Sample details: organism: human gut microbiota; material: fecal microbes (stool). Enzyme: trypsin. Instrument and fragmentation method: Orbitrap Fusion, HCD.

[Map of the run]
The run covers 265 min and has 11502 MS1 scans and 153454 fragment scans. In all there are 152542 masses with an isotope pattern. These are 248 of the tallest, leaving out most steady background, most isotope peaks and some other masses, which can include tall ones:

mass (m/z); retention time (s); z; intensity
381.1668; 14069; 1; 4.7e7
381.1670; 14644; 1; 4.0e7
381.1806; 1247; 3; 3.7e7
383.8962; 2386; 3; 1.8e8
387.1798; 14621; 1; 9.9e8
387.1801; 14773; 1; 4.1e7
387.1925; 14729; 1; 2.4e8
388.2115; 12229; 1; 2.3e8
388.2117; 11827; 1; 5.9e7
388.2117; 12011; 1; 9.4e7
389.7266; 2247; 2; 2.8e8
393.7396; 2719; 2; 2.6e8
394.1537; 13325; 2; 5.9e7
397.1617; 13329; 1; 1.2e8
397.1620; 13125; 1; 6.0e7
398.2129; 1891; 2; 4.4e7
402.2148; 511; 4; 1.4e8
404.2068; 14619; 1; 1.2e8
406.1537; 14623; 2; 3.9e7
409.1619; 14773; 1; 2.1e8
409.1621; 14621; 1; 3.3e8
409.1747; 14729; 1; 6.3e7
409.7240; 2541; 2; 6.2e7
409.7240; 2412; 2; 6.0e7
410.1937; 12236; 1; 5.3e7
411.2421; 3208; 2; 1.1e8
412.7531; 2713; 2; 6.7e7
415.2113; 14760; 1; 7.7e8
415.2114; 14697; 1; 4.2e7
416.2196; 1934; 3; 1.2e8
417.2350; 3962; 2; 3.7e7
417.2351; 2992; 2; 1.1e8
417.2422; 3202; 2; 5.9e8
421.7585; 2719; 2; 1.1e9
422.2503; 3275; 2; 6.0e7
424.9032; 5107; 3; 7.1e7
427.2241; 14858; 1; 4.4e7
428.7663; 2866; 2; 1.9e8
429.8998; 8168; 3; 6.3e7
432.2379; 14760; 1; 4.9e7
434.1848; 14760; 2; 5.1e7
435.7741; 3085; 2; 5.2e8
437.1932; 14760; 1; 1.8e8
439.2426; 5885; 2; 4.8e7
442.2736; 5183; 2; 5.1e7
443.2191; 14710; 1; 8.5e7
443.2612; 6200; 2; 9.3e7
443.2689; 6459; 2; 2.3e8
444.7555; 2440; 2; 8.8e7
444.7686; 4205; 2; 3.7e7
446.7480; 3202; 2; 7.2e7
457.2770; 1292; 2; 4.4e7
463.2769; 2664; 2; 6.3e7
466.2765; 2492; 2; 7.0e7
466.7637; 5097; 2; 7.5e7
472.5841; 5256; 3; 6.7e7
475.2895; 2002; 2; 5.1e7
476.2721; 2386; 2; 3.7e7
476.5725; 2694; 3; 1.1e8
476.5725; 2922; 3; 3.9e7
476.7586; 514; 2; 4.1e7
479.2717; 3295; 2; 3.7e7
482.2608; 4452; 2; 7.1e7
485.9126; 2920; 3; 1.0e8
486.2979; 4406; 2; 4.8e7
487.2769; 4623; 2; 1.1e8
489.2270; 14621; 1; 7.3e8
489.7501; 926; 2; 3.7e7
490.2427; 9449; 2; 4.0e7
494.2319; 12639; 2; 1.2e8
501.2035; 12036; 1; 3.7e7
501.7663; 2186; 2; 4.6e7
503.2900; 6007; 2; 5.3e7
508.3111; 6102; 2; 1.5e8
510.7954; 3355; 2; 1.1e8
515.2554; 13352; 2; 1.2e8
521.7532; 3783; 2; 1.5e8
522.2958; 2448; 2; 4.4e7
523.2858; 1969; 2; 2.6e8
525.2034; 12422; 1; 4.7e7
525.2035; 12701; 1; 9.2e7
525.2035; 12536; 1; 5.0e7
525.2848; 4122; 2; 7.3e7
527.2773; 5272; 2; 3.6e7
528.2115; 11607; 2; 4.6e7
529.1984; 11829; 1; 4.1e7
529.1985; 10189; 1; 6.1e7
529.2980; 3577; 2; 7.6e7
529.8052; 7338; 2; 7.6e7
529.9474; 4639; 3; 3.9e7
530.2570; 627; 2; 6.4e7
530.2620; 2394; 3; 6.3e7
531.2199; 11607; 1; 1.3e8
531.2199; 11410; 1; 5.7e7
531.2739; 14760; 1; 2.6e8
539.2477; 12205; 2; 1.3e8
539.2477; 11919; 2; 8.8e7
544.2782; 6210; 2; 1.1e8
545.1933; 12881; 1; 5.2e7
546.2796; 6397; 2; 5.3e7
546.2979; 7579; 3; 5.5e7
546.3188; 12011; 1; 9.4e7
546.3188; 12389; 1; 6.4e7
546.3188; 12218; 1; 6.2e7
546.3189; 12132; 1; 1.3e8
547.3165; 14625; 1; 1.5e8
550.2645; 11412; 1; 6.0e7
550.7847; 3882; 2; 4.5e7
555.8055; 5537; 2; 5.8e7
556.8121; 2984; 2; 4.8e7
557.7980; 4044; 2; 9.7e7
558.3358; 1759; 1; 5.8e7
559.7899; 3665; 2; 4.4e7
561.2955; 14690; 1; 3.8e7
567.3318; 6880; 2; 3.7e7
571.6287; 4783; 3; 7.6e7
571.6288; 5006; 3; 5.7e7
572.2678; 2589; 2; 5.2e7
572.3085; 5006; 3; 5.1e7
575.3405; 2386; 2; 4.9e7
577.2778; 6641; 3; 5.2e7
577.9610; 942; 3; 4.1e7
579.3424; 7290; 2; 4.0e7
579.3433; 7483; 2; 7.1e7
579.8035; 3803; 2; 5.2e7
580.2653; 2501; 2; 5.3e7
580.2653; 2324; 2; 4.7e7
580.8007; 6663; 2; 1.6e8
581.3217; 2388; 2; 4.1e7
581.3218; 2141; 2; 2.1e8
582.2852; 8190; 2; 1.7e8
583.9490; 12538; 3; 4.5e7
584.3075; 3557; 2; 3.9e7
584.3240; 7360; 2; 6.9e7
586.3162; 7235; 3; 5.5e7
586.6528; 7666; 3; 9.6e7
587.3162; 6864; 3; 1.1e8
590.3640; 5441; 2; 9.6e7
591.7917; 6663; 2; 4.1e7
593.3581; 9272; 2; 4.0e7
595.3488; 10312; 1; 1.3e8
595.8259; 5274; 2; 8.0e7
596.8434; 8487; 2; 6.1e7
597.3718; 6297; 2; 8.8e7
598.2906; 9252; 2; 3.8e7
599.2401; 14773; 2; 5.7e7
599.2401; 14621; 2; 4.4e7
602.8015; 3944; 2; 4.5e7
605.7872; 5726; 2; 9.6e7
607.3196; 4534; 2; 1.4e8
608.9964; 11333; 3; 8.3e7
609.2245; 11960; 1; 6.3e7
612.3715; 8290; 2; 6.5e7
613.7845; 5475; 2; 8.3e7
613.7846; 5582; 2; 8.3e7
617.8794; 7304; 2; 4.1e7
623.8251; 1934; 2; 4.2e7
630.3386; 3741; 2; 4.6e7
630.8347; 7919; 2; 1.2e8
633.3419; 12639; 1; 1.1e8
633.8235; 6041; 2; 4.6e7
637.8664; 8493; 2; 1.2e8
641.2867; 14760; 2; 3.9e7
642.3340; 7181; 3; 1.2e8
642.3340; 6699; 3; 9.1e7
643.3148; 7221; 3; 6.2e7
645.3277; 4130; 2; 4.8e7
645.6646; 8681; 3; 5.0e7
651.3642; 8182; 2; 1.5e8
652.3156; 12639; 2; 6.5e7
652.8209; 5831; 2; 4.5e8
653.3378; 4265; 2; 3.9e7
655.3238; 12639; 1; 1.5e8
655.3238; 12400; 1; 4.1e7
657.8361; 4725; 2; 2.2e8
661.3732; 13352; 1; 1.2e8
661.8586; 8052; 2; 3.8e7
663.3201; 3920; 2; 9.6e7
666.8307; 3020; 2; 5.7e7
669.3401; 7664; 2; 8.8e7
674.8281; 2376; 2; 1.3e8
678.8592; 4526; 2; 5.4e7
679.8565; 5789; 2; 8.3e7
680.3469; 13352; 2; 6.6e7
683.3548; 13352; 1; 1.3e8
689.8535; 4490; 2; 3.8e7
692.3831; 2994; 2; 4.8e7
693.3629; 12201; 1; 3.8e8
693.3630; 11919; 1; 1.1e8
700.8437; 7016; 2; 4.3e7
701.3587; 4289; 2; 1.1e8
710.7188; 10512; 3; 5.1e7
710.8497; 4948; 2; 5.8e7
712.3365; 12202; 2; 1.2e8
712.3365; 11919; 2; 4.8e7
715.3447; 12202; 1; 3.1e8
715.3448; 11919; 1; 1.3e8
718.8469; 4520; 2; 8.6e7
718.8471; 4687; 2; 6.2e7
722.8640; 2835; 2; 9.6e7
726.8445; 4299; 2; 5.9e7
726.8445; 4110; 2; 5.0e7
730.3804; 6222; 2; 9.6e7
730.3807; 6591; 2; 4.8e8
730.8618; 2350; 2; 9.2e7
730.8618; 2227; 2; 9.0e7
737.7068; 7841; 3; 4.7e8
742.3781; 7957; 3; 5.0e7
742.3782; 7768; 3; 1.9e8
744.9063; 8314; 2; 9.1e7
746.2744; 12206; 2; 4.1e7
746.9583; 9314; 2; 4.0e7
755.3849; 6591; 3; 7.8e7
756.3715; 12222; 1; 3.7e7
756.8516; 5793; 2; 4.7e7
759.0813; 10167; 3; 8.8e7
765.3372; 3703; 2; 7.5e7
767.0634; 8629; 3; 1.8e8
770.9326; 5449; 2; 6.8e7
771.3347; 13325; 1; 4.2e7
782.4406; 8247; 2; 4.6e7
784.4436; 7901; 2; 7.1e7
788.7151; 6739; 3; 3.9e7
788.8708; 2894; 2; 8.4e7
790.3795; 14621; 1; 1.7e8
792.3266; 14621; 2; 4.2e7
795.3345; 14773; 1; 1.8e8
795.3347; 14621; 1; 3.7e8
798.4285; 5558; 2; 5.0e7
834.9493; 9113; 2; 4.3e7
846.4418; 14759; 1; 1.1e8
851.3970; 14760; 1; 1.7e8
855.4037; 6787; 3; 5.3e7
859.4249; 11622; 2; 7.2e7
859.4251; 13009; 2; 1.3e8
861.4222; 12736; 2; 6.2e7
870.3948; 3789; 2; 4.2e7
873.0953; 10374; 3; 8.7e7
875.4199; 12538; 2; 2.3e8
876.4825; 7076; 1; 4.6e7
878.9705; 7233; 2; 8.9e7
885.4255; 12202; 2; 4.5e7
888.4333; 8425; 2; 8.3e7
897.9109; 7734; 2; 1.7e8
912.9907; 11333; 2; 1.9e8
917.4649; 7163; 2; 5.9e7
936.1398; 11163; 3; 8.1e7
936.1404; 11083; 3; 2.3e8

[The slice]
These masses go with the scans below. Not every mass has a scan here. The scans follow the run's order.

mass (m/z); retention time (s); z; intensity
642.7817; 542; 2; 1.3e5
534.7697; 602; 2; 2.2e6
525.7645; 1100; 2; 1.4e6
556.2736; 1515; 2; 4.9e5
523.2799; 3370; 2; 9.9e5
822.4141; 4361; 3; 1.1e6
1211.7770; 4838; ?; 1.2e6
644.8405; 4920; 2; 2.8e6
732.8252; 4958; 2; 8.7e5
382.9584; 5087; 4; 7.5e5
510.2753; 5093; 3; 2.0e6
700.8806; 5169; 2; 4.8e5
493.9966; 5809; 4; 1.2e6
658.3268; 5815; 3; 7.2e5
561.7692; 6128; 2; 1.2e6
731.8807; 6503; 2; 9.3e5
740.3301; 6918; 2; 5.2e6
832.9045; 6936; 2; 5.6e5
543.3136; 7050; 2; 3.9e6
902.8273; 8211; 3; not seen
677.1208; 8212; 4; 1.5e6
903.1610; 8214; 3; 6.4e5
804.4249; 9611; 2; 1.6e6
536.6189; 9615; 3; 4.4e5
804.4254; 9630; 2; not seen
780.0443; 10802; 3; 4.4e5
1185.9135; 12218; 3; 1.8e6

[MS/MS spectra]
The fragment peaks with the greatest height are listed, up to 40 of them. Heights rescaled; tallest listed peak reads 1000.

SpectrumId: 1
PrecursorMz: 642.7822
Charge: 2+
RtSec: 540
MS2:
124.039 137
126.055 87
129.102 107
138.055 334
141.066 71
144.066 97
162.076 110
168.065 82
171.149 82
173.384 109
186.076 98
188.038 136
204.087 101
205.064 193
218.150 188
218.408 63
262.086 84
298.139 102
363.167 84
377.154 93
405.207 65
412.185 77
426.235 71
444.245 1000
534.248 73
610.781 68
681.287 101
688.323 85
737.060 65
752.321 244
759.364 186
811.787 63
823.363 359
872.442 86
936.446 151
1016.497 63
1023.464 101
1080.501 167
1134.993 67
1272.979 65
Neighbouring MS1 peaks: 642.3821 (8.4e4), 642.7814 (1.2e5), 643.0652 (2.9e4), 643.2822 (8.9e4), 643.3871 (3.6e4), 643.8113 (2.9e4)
Suggested sequence: GM(ox)GSLAAM(ox)ENGSK, probability 70%; else GM(ox)GSIAAM(ox)ENGSK, probability 25%
The sequence fits with Ile and with Leu.
Fragment matches for the first candidate: 129.102: y1-H2O; 141.066: b2-CH4SO; 205.064: b2; 262.086: b3; 405.207: y4; 412.185: y8^2; 534.248: y5; 610.781: precursor-CH4SO^2; 681.287: y6; 688.323: y7-CH4SO; 752.321: y7; 759.364: y8-CH4SO; 823.363: y8; 872.442: y9-CH4SO; 936.446: y9; 1016.497: y11-CH4SO; 1023.464: y10; 1080.501: y11

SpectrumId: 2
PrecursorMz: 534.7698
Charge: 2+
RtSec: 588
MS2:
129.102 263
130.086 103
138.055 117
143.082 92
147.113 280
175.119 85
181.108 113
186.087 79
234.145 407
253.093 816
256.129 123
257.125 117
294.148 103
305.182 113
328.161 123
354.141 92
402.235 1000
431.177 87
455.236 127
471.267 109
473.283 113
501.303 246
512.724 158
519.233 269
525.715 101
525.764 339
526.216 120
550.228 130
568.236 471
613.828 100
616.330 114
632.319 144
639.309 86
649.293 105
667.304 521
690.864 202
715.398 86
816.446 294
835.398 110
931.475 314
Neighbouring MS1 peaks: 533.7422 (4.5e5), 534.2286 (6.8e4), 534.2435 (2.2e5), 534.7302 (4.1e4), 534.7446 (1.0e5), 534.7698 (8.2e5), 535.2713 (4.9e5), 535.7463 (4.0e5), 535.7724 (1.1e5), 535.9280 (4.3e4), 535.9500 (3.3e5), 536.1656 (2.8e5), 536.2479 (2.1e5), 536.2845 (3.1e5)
Suggested sequence: HDTVDVPASK, probability 99%
Fragment matches: 129.102: y1-H2O; 130.086: y1-NH3; 147.113: y1; 234.145: y2; 253.093: b2; 256.129: int. PAS; 305.182: y3; 354.141: b3; 402.235: y4; 431.177: int. DTVD; 501.303: y5; 525.764: precursor-H2O^2; 550.228: b5-H2O; 568.236: b5; 616.330: y6; 639.309: a6; 649.293: b6-H2O; 667.304: b6; 715.398: y7; 816.446: y8; 835.398: b8; 931.475: y9

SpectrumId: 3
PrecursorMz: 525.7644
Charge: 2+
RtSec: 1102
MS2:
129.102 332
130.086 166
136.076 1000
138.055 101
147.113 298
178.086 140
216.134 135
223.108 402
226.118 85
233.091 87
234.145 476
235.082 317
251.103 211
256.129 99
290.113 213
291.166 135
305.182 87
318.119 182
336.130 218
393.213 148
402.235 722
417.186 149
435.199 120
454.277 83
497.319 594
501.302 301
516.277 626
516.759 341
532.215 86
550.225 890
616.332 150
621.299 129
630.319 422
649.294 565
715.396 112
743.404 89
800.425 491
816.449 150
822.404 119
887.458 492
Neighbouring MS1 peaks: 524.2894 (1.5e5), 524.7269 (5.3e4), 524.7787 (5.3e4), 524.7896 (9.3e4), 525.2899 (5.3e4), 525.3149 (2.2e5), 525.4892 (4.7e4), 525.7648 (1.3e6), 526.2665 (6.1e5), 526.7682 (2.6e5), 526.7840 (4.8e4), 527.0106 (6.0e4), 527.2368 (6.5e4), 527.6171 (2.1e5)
Against scan 2, the neutral mass is about 18.01 Da lighter. The peaks in common include that scan's y1, y2, y3, y4, y5, y6, y7 and y8. Shifted by that mass: that scan's b2 to 235.082, b3 to 336.130, b5 to 550.225, b6 to 649.294.
Suggested sequence: HD(-h2o)TVDVPASK, probability 85%
Fragment matches: 129.102: y1-H2O; 130.086: y1-NH3; 147.113: y1; 216.134: y2-H2O; 234.145: y2; 235.082: b2; 256.129: int. PAS; 305.182: y3; 318.119: b3-H2O; 336.130: b3; 402.235: y4; 417.186: b4-H2O; 435.199: b4; 501.302: y5; 516.759: precursor-H2O^2; 532.215: b5-H2O; 550.225: b5; 616.332: y6; 621.299: a6; 649.294: b6; 715.396: y7; 816.449: y8

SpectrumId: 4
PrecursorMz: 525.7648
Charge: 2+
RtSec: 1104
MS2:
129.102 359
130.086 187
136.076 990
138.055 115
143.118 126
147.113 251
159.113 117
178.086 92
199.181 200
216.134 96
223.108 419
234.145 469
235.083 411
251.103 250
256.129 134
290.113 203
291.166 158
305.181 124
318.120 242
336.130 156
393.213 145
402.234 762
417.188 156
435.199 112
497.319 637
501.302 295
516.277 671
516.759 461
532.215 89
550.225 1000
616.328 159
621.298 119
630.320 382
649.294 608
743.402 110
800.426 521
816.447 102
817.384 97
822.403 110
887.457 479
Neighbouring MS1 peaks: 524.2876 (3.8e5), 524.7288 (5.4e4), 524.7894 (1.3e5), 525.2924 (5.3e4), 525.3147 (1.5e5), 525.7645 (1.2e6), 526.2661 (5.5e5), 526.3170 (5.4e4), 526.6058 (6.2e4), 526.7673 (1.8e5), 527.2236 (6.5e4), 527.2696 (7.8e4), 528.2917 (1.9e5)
Same precursor as scan 3 and at about the same time. Recurring here: that scan's b6, y1, y2, y3, y4, y5, y6 and y8.
Suggested sequence: HD(-h2o)TVDVPASK, probability 85%
Fragment matches: 129.102: y1-H2O; 130.086: y1-NH3; 147.113: y1; 216.134: y2-H2O; 234.145: y2; 235.083: b2; 256.129: int. PAS; 305.181: y3; 318.120: b3-H2O; 336.130: b3; 402.234: y4; 417.188: b4-H2O; 435.199: b4; 501.302: y5; 516.759: precursor-H2O^2; 532.215: b5-H2O; 550.225: b5; 616.328: y6; 621.298: a6; 649.294: b6; 816.447: y8; 817.384: b8

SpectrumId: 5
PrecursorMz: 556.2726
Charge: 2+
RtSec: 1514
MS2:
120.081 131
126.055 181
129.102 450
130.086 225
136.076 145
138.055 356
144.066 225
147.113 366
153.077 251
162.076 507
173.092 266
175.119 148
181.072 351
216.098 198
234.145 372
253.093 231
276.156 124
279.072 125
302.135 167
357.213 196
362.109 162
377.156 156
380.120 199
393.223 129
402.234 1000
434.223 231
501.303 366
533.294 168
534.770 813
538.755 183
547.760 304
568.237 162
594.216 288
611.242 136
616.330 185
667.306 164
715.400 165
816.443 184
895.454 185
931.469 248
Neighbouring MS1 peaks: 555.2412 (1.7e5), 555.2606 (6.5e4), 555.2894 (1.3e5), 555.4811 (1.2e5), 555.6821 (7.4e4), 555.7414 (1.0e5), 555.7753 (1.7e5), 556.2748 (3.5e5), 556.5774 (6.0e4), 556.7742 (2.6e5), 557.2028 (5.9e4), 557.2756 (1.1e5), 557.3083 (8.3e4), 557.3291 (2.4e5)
Compared with scan 2, this peptide measures about 43.01 Da heavier. Shared peaks include that scan's y1, y2, y4, y5, y6, y7, y8 and y9. Shifted by that mass: scan 2's b5 to 611.242.
Suggested sequence: (carb)-HDTVDVPASK, probability 90%
Fragment matches: 129.102: y1-H2O; 130.086: y1-NH3; 147.113: y1; 153.077: a1; 181.072: b1; 234.145: y2; 402.234: y4; 501.303: y5; 547.760: precursor-NH3^2; 611.242: b5; 616.330: y6; 715.400: y7; 816.443: y8; 931.469: y9

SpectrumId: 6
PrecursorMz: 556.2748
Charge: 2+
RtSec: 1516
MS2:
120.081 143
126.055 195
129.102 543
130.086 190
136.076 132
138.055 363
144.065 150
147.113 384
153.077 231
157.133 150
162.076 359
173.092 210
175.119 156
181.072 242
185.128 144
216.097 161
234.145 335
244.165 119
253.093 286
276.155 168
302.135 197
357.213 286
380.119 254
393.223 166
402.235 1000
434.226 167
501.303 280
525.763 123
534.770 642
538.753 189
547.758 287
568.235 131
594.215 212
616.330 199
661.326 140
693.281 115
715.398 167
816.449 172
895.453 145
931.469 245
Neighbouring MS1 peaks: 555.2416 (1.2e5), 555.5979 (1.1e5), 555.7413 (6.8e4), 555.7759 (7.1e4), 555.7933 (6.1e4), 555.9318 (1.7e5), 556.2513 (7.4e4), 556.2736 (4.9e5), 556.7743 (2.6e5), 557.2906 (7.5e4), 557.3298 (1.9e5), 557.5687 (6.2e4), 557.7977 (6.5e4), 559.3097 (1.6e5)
Same precursor as scan 5 and at about the same time. Shared peaks include that scan's y1, y2, y4, y5, y6, y7, y8 and y9.
Suggested sequence: (carb)-HDTVDVPASK, probability 90%
Fragment matches: 129.102: y1-H2O; 130.086: y1-NH3; 147.113: y1; 153.077: a1; 181.072: b1; 234.145: y2; 402.235: y4; 501.303: y5; 547.758: precursor-NH3^2; 616.330: y6; 715.398: y7; 816.449: y8; 931.469: y9

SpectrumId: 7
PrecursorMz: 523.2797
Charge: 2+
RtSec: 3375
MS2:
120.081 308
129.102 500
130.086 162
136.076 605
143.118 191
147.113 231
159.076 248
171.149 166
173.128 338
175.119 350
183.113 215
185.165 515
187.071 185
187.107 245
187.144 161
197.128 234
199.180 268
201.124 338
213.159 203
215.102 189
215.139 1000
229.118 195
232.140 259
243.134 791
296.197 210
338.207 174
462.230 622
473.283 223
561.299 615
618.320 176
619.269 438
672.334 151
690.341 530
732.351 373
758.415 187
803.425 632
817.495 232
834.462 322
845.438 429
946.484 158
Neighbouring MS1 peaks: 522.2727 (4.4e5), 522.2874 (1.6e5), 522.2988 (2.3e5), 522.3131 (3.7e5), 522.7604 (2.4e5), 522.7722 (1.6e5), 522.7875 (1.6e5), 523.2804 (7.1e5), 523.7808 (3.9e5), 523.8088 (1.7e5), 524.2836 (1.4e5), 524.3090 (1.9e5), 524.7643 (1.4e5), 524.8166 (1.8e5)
Suggested sequence: EILEVTEGR, probability 95%
Fragment matches: 175.119: y1; 215.139: a2; 232.140: y2; 243.134: b2; 338.207: b3-H2O; 462.230: y4; 561.299: y5; 672.334: y6-H2O; 690.341: y6; 803.425: y7

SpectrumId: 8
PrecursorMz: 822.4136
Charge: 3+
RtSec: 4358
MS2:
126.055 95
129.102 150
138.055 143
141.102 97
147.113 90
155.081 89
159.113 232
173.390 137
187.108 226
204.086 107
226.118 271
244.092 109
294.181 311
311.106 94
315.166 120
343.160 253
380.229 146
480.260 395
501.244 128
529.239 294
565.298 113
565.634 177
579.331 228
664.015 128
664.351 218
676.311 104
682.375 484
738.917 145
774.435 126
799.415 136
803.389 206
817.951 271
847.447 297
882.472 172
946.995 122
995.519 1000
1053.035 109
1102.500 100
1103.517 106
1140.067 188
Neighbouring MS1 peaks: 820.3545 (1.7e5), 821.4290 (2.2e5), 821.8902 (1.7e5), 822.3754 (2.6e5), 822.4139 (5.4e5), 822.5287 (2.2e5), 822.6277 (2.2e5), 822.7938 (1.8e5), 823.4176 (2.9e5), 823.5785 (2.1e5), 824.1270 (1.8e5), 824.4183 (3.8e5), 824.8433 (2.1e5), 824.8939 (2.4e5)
Suggested sequence: SVSSDPEESALPSSGAATPVRPAPR, probability 90%
Fragment matches: 159.113: a2; 187.108: b2; 343.160: b4-H2O; 579.331: y5-NH3; 682.375: y14^2; 738.917: y15^2; 774.435: y16^2; 817.951: y17^2; 882.472: y18^2; 946.995: y19^2; 995.519: y20^2; 1053.035: y21^2; 1140.067: y23^2

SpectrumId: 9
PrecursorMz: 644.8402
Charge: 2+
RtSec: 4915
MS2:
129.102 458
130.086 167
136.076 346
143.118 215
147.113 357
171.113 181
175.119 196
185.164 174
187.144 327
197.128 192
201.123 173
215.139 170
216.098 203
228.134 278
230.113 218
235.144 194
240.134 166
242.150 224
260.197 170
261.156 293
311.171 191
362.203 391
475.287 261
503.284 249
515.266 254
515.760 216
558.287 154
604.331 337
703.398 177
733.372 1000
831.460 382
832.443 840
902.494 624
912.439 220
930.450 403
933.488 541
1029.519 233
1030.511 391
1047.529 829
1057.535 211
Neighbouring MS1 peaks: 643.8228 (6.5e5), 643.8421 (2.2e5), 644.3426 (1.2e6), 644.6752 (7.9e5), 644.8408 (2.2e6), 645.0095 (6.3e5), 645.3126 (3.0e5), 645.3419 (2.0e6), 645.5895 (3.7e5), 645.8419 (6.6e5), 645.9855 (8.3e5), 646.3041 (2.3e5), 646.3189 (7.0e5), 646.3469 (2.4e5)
Suggested sequence: AGINTVEELTNK, probability 99%
Fragment matches: 129.102: y1-H2O; 130.086: y1-NH3; 143.118: int. GI-CO; 147.113: y1; 171.113: int. GI; 187.144: int. LT-CO; 197.128: int. LT-H2O; 201.123: int. TV; 215.139: int. LT; 216.098: int. NT; 228.134: int. IN; 242.150: b3; 261.156: y2; 362.203: y3; 475.287: y4; 515.266: y9-H2O^2; 515.760: y9-NH3^2; 604.331: y5; 733.372: y6; 832.443: y7; 933.488: y8; 1029.519: y9-H2O; 1030.511: y9-NH3; 1047.529: y9

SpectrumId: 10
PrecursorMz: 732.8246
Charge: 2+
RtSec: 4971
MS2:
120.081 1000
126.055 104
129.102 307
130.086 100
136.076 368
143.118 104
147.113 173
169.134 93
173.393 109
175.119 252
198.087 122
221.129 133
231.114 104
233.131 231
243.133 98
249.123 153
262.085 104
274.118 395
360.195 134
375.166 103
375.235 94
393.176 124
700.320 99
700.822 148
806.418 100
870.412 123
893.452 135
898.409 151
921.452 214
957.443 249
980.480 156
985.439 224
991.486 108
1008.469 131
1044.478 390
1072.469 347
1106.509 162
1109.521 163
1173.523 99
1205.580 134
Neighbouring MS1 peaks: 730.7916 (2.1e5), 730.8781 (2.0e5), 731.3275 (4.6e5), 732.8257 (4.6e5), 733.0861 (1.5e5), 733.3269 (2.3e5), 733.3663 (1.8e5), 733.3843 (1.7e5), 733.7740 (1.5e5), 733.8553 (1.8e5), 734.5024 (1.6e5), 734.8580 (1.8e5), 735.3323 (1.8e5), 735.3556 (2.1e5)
Suggested sequence: GSFTSS(fo)SNFM(ox)SIR, probability 30%; else GSFTSSS(fo)NFM(ox)SIR, probability 30%; else GSFTS(fo)SSNFM(ox)SIR, probability 25%
Positional isomers that this scan does not fully resolve.
Fragment matches for the first candidate: 120.081: immonium F; 175.119: y1; 274.118: b3-H2O; 375.166: b4-H2O; 375.235: y3; 393.176: b4; 700.822: precursor-CH4SO^2; 806.418: y7-CH4SO; 870.412: y7; 985.439: y8; 1008.469: y9-CH4SO; 1072.469: y9; 1109.521: y10-CH4SO; 1173.523: y10

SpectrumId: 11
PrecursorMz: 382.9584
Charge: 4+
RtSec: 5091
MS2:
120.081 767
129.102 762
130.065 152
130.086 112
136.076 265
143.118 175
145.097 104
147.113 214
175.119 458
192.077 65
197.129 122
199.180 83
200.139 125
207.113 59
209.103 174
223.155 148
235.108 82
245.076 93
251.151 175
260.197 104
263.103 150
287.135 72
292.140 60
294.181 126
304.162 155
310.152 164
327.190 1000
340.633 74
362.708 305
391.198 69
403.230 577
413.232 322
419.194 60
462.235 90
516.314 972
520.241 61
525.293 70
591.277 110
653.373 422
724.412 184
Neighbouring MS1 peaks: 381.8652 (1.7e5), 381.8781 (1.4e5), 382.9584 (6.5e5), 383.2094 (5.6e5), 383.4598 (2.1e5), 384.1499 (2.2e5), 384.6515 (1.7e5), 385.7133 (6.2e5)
Suggested sequence: AKFDELTAHLVER, probability 99%
Fragment matches: 120.081: immonium F; 175.119: y1; 200.139: b2; 209.103: int. AH; 223.155: int. HL-CO; 235.108: int. FD-CO; 245.076: int. DE; 251.151: int. HL; 263.103: int. FD; 287.135: y2-NH3; 292.140: int. TAH-H2O; 304.162: y2; 310.152: int. TAH; 327.190: y5^2; 362.708: y6^2; 391.198: int. KFD; 403.230: y3; 413.232: y7^2; 462.235: b4; 516.314: y4; 520.241: int. KFDE; 525.293: y9-H2O^2; 591.277: b5; 653.373: y5; 724.412: y6

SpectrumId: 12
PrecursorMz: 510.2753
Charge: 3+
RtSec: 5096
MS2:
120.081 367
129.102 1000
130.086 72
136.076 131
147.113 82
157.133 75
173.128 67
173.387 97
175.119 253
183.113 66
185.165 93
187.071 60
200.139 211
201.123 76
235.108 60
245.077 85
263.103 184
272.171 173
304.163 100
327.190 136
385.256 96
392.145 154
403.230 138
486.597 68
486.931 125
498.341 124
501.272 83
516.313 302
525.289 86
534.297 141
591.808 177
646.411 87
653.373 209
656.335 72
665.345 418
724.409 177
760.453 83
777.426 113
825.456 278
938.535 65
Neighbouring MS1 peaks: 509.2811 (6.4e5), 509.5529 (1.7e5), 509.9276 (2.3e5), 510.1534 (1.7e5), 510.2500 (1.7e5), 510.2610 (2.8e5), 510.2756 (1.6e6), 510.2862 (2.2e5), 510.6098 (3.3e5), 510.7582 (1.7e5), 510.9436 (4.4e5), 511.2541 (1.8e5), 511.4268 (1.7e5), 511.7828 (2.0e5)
Same neutral mass as scan 11, in a different charge state and at about the same time. Shared peaks include that scan's b2, y1, y2, y3, y4, y5, y5^2 and y6.
Suggested sequence: AKFDELTAHLVER, probability 99%
Fragment matches: 120.081: immonium F; 175.119: y1; 183.113: b2-NH3; 200.139: b2; 235.108: int. FD-CO; 245.077: int. DE; 263.103: int. FD; 304.163: y2; 327.190: y5^2; 392.145: int. FDE; 403.230: y3; 486.597: y12^3; 516.313: y4; 525.289: y9-H2O^2; 534.297: y9^2; 591.808: y10^2; 653.373: y5; 656.335: y11-H2O^2; 665.345: y11^2; 724.409: y6; 825.456: y7; 938.535: y8

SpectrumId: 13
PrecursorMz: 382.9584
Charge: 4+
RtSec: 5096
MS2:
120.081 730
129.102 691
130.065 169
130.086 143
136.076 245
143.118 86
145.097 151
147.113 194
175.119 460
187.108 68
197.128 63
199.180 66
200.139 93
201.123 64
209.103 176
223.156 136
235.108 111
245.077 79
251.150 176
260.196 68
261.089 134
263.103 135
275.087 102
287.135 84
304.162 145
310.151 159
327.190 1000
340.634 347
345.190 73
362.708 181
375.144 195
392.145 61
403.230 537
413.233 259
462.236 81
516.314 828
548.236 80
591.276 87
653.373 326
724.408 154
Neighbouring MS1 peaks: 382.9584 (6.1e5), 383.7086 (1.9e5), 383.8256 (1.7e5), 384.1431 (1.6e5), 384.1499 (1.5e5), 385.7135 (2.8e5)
Same precursor as scan 11 and at about the same time. Recurring here: that scan's y2, y3, y4, y5, y5^2, y6, y6^2 and y7^2.
Suggested sequence: AKFDELTAHLVER, probability 99%
Fragment matches: 120.081: immonium F; 175.119: y1; 200.139: b2; 209.103: int. AH; 223.156: int. HL-CO; 235.108: int. FD-CO; 245.077: int. DE; 251.150: int. HL; 263.103: int. FD; 287.135: y2-NH3; 304.162: y2; 310.151: int. TAH; 327.190: y5^2; 362.708: y6^2; 392.145: int. FDE; 403.230: y3; 413.233: y7^2; 462.236: b4; 516.314: y4; 591.276: b5; 653.373: y5; 724.408: y6

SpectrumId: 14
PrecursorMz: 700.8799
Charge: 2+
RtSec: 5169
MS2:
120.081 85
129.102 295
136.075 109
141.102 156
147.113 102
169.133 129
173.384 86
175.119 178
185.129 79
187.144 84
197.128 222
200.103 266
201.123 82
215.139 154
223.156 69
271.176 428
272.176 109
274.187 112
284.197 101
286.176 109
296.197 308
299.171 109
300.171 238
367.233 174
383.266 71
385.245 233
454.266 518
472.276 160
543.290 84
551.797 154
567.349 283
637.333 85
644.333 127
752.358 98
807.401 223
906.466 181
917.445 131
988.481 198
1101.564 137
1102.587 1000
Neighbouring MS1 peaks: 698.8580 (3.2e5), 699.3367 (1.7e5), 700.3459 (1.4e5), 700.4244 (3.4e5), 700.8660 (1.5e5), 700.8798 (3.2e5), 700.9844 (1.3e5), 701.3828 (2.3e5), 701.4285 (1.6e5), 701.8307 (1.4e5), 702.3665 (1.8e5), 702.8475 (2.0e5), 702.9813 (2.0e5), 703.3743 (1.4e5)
Suggested sequence: AAGVPVVYTGPVDR, probability 99%
Fragment matches: 136.075: immonium Y; 175.119: y1; 200.103: b3; 271.176: a4; 296.197: int. VPV; 299.171: b4; 543.290: y5; 551.797: y10^2; 644.333: y6; 807.401: y7; 906.466: y8; 1102.587: y10

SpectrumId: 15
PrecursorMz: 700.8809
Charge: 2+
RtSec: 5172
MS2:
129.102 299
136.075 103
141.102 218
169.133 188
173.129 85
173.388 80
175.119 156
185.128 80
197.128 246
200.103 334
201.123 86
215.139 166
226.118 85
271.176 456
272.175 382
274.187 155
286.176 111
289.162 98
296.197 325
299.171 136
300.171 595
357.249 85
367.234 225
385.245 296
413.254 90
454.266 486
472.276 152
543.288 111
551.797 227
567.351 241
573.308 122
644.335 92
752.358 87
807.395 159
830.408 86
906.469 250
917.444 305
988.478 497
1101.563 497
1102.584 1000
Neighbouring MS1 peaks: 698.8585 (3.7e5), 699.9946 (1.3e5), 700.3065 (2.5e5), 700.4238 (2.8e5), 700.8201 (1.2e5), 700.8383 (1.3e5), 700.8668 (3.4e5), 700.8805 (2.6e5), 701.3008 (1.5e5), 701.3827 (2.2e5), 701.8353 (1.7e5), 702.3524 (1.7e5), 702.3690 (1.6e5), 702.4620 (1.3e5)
The same precursor as scan 14 and at about the same time. The peaks in common include that scan's b4, y1, y5, y6, y7, y8, y10 and y10^2.
Suggested sequence: AAGVPVVYTGPVDR, probability 99%
Fragment matches: 136.075: immonium Y; 175.119: y1; 200.103: b3; 271.176: a4; 296.197: int. VPV; 299.171: b4; 543.288: y5; 551.797: y10^2; 644.335: y6; 807.395: y7; 906.469: y8; 1102.584: y10

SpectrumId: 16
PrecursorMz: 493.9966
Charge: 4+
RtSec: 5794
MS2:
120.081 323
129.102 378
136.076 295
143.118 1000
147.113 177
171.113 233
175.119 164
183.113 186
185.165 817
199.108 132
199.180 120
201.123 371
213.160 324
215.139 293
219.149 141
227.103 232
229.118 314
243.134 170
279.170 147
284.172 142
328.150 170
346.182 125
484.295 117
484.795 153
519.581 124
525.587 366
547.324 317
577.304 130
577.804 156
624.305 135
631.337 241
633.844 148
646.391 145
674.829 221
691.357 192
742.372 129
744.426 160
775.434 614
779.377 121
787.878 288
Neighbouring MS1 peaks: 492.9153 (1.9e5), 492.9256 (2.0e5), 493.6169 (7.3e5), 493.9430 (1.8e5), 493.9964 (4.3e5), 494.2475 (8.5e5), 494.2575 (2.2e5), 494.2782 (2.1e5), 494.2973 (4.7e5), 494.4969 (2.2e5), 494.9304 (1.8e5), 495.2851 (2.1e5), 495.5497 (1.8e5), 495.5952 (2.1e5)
Suggested sequence: GLLDPETPKEDSPFYHK, probability 90%
Fragment matches: 120.081: immonium F; 129.102: y1-H2O; 136.076: immonium Y; 143.118: a2; 147.113: y1; 171.113: b2; 284.172: y2; 328.150: int. PET; 346.182: y5^2; 525.587: y13^3; 624.305: y10^2; 674.829: y11^2; 691.357: y5; 787.878: y13^2

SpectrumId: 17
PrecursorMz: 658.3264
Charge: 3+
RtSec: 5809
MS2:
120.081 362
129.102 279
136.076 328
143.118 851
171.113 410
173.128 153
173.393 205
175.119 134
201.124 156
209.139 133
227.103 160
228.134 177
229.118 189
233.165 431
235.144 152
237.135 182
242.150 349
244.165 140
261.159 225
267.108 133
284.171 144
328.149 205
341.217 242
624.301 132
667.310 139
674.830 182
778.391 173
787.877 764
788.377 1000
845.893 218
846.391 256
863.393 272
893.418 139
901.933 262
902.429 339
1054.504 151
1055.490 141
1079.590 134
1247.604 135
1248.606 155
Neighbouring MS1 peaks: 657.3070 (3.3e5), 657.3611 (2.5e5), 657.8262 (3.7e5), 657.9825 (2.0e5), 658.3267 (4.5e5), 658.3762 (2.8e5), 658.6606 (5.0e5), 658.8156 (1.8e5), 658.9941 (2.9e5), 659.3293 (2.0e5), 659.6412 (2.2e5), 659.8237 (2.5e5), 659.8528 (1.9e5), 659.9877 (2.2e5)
Same neutral mass as scan 16, at another charge and at about the same time. The peaks in common include that scan's b2, y2, y10^2, y11^2 and y13^2.
Suggested sequence: GLLDPETPKEDSPFYHK, probability 90%
Fragment matches: 120.081: immonium F; 129.102: y1-H2O; 136.076: immonium Y; 143.118: a2; 171.113: b2; 284.171: y2; 328.149: int. PET; 624.301: y10^2; 674.830: y11^2; 778.391: y6; 787.877: y13^2; 788.377: y13^2 iso1; 893.418: y7; 901.933: y15^2; 902.429: y15^2 iso1; 1247.604: y10; 1248.606: y10 iso1

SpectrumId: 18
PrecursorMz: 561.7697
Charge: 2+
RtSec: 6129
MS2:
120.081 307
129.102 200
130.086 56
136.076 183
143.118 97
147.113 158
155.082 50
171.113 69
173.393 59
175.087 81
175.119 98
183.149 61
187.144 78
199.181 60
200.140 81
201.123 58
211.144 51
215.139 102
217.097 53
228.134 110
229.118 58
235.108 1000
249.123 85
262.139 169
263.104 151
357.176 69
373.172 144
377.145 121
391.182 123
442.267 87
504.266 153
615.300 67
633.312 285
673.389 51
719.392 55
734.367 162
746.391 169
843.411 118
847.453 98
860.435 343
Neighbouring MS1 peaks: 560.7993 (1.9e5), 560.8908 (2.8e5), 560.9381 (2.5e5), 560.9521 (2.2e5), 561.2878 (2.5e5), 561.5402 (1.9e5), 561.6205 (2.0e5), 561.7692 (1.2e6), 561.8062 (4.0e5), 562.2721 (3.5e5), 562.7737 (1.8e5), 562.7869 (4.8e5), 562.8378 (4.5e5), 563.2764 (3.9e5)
Suggested sequence: DFNLEIEDK, probability 99%
Fragment matches: 120.081: immonium F; 129.102: y1-H2O; 130.086: y1-NH3; 147.113: y1; 200.140: int. NL-CO; 228.134: int. NL; 235.108: a2; 262.139: y2; 263.104: b2; 357.176: int. NLE; 373.172: y3-H2O; 377.145: b3; 391.182: y3; 504.266: y4; 615.300: y5-H2O; 633.312: y5; 746.391: y6; 843.411: y7-NH3; 860.435: y7

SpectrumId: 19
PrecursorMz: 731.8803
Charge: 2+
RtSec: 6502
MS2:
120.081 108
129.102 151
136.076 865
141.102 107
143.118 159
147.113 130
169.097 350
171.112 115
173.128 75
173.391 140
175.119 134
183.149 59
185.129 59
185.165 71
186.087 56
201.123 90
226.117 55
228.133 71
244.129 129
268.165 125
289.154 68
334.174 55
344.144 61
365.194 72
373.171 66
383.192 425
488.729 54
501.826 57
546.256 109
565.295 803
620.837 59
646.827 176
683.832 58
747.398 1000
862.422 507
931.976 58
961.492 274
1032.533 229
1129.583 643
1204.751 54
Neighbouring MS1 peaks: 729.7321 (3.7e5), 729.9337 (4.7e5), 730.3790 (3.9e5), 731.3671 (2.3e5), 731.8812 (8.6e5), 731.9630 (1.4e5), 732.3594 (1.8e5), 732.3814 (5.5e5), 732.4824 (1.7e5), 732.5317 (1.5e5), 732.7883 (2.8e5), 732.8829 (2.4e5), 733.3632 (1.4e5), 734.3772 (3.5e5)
Suggested sequence: GIYPAVDPLSSTSR, probability 98%
Fragment matches: 136.076: immonium Y; 141.102: int. PA-CO; 143.118: a2; 169.097: int. PA; 171.112: b2; 173.128: int. LS-CO; 175.119: y1; 201.123: int. LS; 268.165: int. PAV; 334.174: b3; 365.194: y7-H2O^2; 383.192: int. PAVD; 565.295: y11^2; 646.827: y12^2; 747.398: y7; 862.422: y8; 961.492: y9; 1032.533: y10; 1129.583: y11

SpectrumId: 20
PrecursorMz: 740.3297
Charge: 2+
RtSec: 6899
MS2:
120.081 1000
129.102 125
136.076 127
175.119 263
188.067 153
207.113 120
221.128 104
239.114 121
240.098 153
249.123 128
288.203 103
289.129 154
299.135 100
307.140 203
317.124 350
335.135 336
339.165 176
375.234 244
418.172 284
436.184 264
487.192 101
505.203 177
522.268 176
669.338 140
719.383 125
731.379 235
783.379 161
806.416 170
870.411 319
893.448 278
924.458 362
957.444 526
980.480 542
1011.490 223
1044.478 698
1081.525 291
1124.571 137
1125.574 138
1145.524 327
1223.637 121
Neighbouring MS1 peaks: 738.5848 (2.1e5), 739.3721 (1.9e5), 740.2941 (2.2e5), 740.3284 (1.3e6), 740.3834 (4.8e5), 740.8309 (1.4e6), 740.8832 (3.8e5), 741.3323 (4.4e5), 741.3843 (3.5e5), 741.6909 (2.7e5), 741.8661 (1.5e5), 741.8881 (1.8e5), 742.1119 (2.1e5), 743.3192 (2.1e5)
Suggested sequence: (carb)-GSFTSSSNFM(ox)SIR, probability 85%
Fragment matches: 120.081: immonium F; 175.119: y1; 188.067: b2; 221.128: int. FT-CO; 249.123: int. FT; 288.203: y2; 307.140: a3; 317.124: b3-H2O; 335.135: b3; 375.234: y3; 418.172: b4-H2O; 436.184: b4; 505.203: b5-H2O; 522.268: y4; 669.338: y5; 719.383: y6-CH4SO; 783.379: y6; 806.416: y7-CH4SO; 870.411: y7; 893.448: y8-CH4SO; 957.444: y8; 980.480: y9-CH4SO; 1044.478: y9; 1081.525: y10-CH4SO; 1145.524: y10

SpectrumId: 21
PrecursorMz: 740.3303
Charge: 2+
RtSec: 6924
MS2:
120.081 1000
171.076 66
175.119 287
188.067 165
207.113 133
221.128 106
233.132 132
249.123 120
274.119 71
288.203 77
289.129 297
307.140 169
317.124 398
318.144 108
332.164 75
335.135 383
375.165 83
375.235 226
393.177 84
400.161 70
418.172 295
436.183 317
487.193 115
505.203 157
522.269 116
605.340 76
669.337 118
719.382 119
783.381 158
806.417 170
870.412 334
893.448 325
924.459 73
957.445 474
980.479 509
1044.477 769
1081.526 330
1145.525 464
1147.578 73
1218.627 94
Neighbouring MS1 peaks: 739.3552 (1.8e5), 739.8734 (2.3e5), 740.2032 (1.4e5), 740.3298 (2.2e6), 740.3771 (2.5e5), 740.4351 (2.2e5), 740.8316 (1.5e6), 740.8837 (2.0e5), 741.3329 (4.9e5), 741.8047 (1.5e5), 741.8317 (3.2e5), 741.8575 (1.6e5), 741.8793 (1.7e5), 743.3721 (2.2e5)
The same precursor as scan 20 and at about the same time. Recurring here: that scan's y3, y4, y5, y6, y7, y8, y9 and y10.
Suggested sequence: (carb)-GSFTSSSNFM(ox)SIR, probability 85%
Fragment matches: 120.081: immonium F; 175.119: y1; 188.067: b2; 221.128: int. FT-CO; 249.123: int. FT; 288.203: y2; 307.140: a3; 317.124: b3-H2O; 335.135: b3; 375.235: y3; 418.172: b4-H2O; 436.183: b4; 505.203: b5-H2O; 522.269: y4; 605.340: y5-CH4SO; 669.337: y5; 719.382: y6-CH4SO; 783.381: y6; 806.417: y7-CH4SO; 870.412: y7; 893.448: y8-CH4SO; 957.445: y8; 980.479: y9-CH4SO; 1044.477: y9; 1081.526: y10-CH4SO; 1145.525: y10

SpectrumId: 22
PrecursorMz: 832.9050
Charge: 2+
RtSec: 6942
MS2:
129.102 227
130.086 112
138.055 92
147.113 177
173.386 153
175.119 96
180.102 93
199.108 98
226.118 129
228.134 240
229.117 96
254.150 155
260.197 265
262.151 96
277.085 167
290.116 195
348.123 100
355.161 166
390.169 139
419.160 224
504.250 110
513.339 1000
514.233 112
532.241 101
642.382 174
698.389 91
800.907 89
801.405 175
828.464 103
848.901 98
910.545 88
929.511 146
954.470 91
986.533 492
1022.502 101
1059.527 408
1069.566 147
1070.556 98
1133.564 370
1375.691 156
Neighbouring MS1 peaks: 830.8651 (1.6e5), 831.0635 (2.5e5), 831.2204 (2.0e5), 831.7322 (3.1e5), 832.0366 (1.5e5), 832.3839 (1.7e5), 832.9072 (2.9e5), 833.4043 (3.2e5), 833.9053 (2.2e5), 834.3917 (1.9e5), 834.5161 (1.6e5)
Suggested sequence: AAM(ox)ELM(ox)GTWEPGVLK, probability 99%
Fragment matches: 129.102: y1-H2O; 130.086: y1-NH3; 147.113: y1; 226.118: b3-CH4SO; 254.150: int. PGV; 260.197: y2; 277.085: int. M(ox)E; 290.116: b3; 348.123: int. AM(ox)E; 355.161: b4-CH4SO; 390.169: int. M(ox)EL; 419.160: b4; 504.250: a5; 513.339: y5; 514.233: b5-H2O; 532.241: b5; 642.382: y6; 800.907: precursor-CH4SO^2; 828.464: y7; 929.511: y8; 986.533: y9; 1069.566: y10-CH4SO; 1133.564: y10; 1375.691: y12

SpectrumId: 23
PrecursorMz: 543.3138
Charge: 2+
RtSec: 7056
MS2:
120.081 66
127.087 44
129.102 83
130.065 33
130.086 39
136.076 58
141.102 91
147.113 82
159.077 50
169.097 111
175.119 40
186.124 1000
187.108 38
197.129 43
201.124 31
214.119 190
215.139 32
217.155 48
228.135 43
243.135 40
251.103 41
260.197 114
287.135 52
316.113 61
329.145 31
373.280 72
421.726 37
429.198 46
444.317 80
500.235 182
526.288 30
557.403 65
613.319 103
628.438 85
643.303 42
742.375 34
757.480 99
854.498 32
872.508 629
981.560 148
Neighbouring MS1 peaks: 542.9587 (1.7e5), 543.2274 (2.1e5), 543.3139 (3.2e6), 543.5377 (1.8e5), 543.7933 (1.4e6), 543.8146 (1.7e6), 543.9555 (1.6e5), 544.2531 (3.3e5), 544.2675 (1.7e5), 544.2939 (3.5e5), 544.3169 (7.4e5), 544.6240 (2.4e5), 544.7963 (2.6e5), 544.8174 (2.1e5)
Suggested sequence: NVDEALAILK, probability 99%
Fragment matches: 129.102: y1-H2O; 130.086: y1-NH3; 147.113: y1; 186.124: a2; 214.119: b2; 260.197: y2; 316.113: int. DEA; 329.145: b3; 373.280: y3; 429.198: int. DEAL; 444.317: y4; 557.403: y5; 628.438: y6; 757.480: y7; 854.498: y8-H2O; 872.508: y8

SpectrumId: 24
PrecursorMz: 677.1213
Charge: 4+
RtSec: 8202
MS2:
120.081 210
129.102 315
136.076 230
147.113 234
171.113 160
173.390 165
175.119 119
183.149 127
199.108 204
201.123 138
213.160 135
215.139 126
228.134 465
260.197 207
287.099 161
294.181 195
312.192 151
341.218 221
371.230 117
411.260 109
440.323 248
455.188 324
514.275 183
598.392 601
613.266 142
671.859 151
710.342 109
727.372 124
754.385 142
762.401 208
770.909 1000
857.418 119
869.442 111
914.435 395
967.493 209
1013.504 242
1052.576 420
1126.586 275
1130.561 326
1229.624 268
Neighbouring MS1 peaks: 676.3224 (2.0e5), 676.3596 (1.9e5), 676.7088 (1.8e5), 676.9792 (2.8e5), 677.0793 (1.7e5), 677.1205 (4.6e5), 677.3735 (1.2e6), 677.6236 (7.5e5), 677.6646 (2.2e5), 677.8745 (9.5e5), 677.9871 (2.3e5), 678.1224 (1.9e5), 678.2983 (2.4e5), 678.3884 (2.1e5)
Suggested sequence: KVVISAPAGNDLPTIVYNVNHNELK, probability 90%
Fragment matches: 129.102: y1-H2O; 136.076: immonium Y; 147.113: y1; 171.113: int. PT-CO; 199.108: int. PT; 201.123: int. IS; 213.160: int. VI; 215.139: int. TI; 260.197: y2; 287.099: int. GND; 294.181: int. LPT-H2O; 312.192: int. LPT; 371.230: y3-H2O; 411.260: int. PTIV; 440.323: b4; 455.188: int. PAGND; 514.275: y13^3; 598.392: b6; 671.859: y11^2; 754.385: y6; 762.401: y13-NH3^2; 770.909: y13^2; 967.493: y8; 1052.576: b11; 1130.561: y9; 1229.624: y10

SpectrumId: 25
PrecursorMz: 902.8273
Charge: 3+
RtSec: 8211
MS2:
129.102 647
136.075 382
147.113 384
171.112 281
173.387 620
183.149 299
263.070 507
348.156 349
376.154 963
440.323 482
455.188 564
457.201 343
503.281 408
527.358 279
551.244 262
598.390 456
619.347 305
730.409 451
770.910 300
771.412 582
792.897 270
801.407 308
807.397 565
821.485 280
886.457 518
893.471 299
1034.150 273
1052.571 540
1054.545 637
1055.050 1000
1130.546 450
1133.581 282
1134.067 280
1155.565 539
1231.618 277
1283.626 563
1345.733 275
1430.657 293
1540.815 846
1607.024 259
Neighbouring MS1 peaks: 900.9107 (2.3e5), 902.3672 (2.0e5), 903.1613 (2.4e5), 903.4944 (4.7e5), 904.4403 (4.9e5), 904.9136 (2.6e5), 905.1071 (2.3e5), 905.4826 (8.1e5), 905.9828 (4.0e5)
Suggested sequence: KVVISAPAGNDLPTIVYNVNHNELK as its M+1 isotope, probability 90%
Fragment matches: 129.102: y1-H2O; 136.075: immonium Y; 147.113: y1; 440.323: b4; 455.188: int. PAGND; 503.281: y4; 527.358: b5; 598.390: b6; 730.409: b15-NH3^2; 770.910: y13^2; 771.412: y13^2 iso1; 1052.571: b11; 1054.545: y19^2; 1055.050: y19^2 iso1; 1130.546: y9; 1133.581: y21^2; 1345.733: b14-H2O; 1540.815: y13

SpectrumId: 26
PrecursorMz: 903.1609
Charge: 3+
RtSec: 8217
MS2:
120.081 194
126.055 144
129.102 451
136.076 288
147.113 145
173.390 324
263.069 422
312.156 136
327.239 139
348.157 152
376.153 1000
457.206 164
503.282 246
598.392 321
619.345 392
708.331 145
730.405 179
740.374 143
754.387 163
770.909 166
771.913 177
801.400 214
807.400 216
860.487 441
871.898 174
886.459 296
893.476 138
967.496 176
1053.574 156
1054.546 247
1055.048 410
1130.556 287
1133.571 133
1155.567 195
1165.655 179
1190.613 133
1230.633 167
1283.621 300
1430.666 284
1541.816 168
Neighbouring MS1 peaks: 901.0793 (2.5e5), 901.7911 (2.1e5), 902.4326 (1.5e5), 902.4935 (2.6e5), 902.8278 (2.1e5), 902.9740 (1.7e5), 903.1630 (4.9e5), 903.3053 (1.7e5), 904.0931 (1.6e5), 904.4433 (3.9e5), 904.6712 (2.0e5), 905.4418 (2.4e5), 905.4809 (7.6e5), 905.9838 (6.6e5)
Suggested sequence: KVVISAPAGNDLPTIVYNVNHNELK as its M+2 isotope, probability 90%
Fragment matches: 129.102: y1-H2O; 136.076: immonium Y; 147.113: y1; 327.239: b3; 503.282: y4; 598.392: b6; 730.405: b15-NH3^2; 754.387: y6; 770.909: y13^2; 967.496: y8; 1054.546: y19^2; 1055.048: y19^2 iso1; 1130.556: y9; 1133.571: y21^2; 1165.655: b12

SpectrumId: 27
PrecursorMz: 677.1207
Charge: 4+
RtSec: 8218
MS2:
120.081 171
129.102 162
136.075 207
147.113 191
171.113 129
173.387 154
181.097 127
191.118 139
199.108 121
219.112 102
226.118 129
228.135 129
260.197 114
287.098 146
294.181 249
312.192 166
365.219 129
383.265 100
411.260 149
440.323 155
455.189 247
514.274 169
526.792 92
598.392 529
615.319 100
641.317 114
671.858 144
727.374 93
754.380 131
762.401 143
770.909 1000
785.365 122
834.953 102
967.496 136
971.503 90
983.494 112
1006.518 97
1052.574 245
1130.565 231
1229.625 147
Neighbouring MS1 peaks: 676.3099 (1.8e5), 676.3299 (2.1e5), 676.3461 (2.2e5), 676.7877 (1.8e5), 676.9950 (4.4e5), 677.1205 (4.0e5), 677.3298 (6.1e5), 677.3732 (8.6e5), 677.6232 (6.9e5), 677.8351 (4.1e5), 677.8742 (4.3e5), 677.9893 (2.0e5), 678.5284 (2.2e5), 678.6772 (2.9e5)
The same precursor as scan 24 and at about the same time. Shared peaks include that scan's y2, y6, y8, y9, y10, y11^2, y13^2 and y13^3.
Suggested sequence: KVVISAPAGNDLPTIVYNVNHNELK, probability 90%
Fragment matches: 129.102: y1-H2O; 136.075: immonium Y; 147.113: y1; 171.113: int. PT-CO; 181.097: int. PT-H2O; 199.108: int. PT; 226.118: int. PAG; 260.197: y2; 287.098: int. GND; 294.181: int. LPT-H2O; 312.192: int. LPT; 411.260: int. PTIV; 440.323: b4; 455.189: int. PAGND; 514.274: y13^3; 526.792: b11^2; 598.392: b6; 615.319: y10^2; 671.858: y11^2; 754.380: y6; 762.401: y13-NH3^2; 770.909: y13^2; 967.496: y8; 1052.574: b11; 1130.565: y9; 1229.625: y10

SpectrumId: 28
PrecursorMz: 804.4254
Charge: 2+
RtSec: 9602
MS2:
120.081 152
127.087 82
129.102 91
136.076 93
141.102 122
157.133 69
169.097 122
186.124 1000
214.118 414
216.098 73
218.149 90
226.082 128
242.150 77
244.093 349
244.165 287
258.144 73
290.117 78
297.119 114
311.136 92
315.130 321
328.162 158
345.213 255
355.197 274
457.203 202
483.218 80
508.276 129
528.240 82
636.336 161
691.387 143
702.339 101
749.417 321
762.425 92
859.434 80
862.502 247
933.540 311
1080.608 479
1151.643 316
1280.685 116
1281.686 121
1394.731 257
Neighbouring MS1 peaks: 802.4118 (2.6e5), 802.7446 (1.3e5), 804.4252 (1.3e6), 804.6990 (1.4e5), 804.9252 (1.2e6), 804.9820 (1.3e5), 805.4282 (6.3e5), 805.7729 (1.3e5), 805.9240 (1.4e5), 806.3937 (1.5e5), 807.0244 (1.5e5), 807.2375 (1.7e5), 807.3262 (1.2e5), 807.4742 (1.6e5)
Suggested sequence: NVNEAFAILQYTPK, probability 99%
Fragment matches: 120.081: immonium F; 129.102: y1-H2O; 136.076: immonium Y; 186.124: a2; 214.118: b2; 216.098: int. NE-CO; 226.082: int. NE-H2O; 242.150: int. LQ; 244.093: int. NE; 244.165: y2; 297.119: int. NEA-H2O; 311.136: b3-NH3; 315.130: int. NEA; 328.162: b3; 345.213: y3; 457.203: b4; 508.276: y4; 528.240: b5; 636.336: y5; 749.417: y6; 859.434: b8; 862.502: y7; 933.540: y8; 1080.608: y9; 1151.643: y10; 1280.685: y11; 1281.686: y11 iso1; 1394.731: y12

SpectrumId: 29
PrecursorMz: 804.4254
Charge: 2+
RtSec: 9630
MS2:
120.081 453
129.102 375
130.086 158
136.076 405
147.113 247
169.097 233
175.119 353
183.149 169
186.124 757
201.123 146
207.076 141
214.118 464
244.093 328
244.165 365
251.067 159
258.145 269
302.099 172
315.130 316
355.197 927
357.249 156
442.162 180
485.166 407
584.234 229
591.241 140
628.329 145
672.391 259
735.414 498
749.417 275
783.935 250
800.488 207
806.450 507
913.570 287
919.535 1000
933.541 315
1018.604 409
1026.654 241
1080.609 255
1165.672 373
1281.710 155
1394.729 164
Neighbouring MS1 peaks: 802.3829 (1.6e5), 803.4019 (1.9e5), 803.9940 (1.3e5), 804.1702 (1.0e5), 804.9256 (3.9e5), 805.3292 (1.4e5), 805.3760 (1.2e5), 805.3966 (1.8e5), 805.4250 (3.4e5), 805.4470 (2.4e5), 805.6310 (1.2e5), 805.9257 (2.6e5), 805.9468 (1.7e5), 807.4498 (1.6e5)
The same precursor as scan 28 and at about the same time. Shared peaks include that scan's b2, y2, y6, y8, y9 and y12.
Suggested sequence: NVNEAFAILQYTPK, probability 90%
Fragment matches: 120.081: immonium F; 129.102: y1-H2O; 130.086: y1-NH3; 136.076: immonium Y; 147.113: y1; 186.124: a2; 214.118: b2; 244.165: y2; 315.130: int. NEA; 749.417: y6; 933.541: y8; 1080.609: y9; 1394.729: y12

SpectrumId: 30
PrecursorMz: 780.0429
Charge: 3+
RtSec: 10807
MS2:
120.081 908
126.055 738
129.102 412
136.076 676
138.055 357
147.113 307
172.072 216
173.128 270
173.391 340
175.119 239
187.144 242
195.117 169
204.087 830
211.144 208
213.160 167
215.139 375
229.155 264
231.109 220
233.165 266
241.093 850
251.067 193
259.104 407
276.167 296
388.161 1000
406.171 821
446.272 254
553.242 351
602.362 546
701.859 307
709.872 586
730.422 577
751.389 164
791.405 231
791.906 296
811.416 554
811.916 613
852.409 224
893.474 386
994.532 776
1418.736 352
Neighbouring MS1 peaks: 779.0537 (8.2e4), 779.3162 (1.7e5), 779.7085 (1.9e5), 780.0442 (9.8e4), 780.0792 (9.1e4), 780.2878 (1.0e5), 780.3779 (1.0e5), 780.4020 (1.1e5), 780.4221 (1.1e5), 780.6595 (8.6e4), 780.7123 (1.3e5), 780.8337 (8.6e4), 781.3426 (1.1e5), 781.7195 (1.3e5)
Suggested sequence: not identified

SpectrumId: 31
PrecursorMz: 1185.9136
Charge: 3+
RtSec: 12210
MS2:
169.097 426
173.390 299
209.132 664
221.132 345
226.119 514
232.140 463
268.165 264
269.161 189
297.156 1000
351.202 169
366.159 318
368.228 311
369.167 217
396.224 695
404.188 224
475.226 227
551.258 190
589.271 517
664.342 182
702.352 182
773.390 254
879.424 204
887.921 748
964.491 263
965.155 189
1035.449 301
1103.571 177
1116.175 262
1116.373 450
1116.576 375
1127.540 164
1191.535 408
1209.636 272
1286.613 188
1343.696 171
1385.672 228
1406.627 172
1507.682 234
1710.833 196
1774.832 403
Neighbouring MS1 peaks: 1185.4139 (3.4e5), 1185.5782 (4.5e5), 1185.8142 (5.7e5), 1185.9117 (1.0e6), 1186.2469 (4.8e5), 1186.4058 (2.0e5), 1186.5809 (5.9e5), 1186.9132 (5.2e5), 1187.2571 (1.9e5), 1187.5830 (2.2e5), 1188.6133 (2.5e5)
Suggested sequence: EAAKWSPELAAAC(cam)EVWKEIVFNFAAM(ox)DVLDK as its M+1 isotope, probability 25%
Fragment matches: 964.491: b17^2; 1286.613: y11; 1385.672: b13

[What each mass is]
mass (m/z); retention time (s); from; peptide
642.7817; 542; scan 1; GM(ox)GSLAAM(ox)ENGSK (I or L uncertain)
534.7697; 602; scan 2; HDTVDVPASK
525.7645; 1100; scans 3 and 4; HD(-h2o)TVDVPASK
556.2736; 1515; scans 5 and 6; (carb)-HDTVDVPASK
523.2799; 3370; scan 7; EILEVTEGR
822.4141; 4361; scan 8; SVSSDPEESALPSSGAATPVRPAPR
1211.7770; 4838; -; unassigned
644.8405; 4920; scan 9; AGINTVEELTNK
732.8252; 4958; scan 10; GSFTSS(fo)SNFM(ox)SIR (site uncertain)
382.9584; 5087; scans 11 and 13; AKFDELTAHLVER
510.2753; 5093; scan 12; AKFDELTAHLVER
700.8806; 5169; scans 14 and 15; AAGVPVVYTGPVDR
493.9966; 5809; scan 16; GLLDPETPKEDSPFYHK
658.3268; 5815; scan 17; GLLDPETPKEDSPFYHK
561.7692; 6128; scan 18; DFNLEIEDK
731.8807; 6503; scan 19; GIYPAVDPLSSTSR
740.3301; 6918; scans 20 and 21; (carb)-GSFTSSSNFM(ox)SIR
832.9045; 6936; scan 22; AAM(ox)ELM(ox)GTWEPGVLK
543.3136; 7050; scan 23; NVDEALAILK
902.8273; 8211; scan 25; KVVISAPAGNDLPTIVYNVNHNELK as its M+1 isotope
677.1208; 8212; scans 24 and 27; KVVISAPAGNDLPTIVYNVNHNELK
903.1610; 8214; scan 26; KVVISAPAGNDLPTIVYNVNHNELK as its M+2 isotope
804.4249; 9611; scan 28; NVNEAFAILQYTPK
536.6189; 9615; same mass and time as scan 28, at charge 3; NVNEAFAILQYTPK
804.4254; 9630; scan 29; NVNEAFAILQYTPK
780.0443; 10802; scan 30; unassigned
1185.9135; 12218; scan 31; EAAKWSPELAAAC(cam)EVWKEIVFNFAAM(ox)DVLDK as its M+1 isotope (only a guess)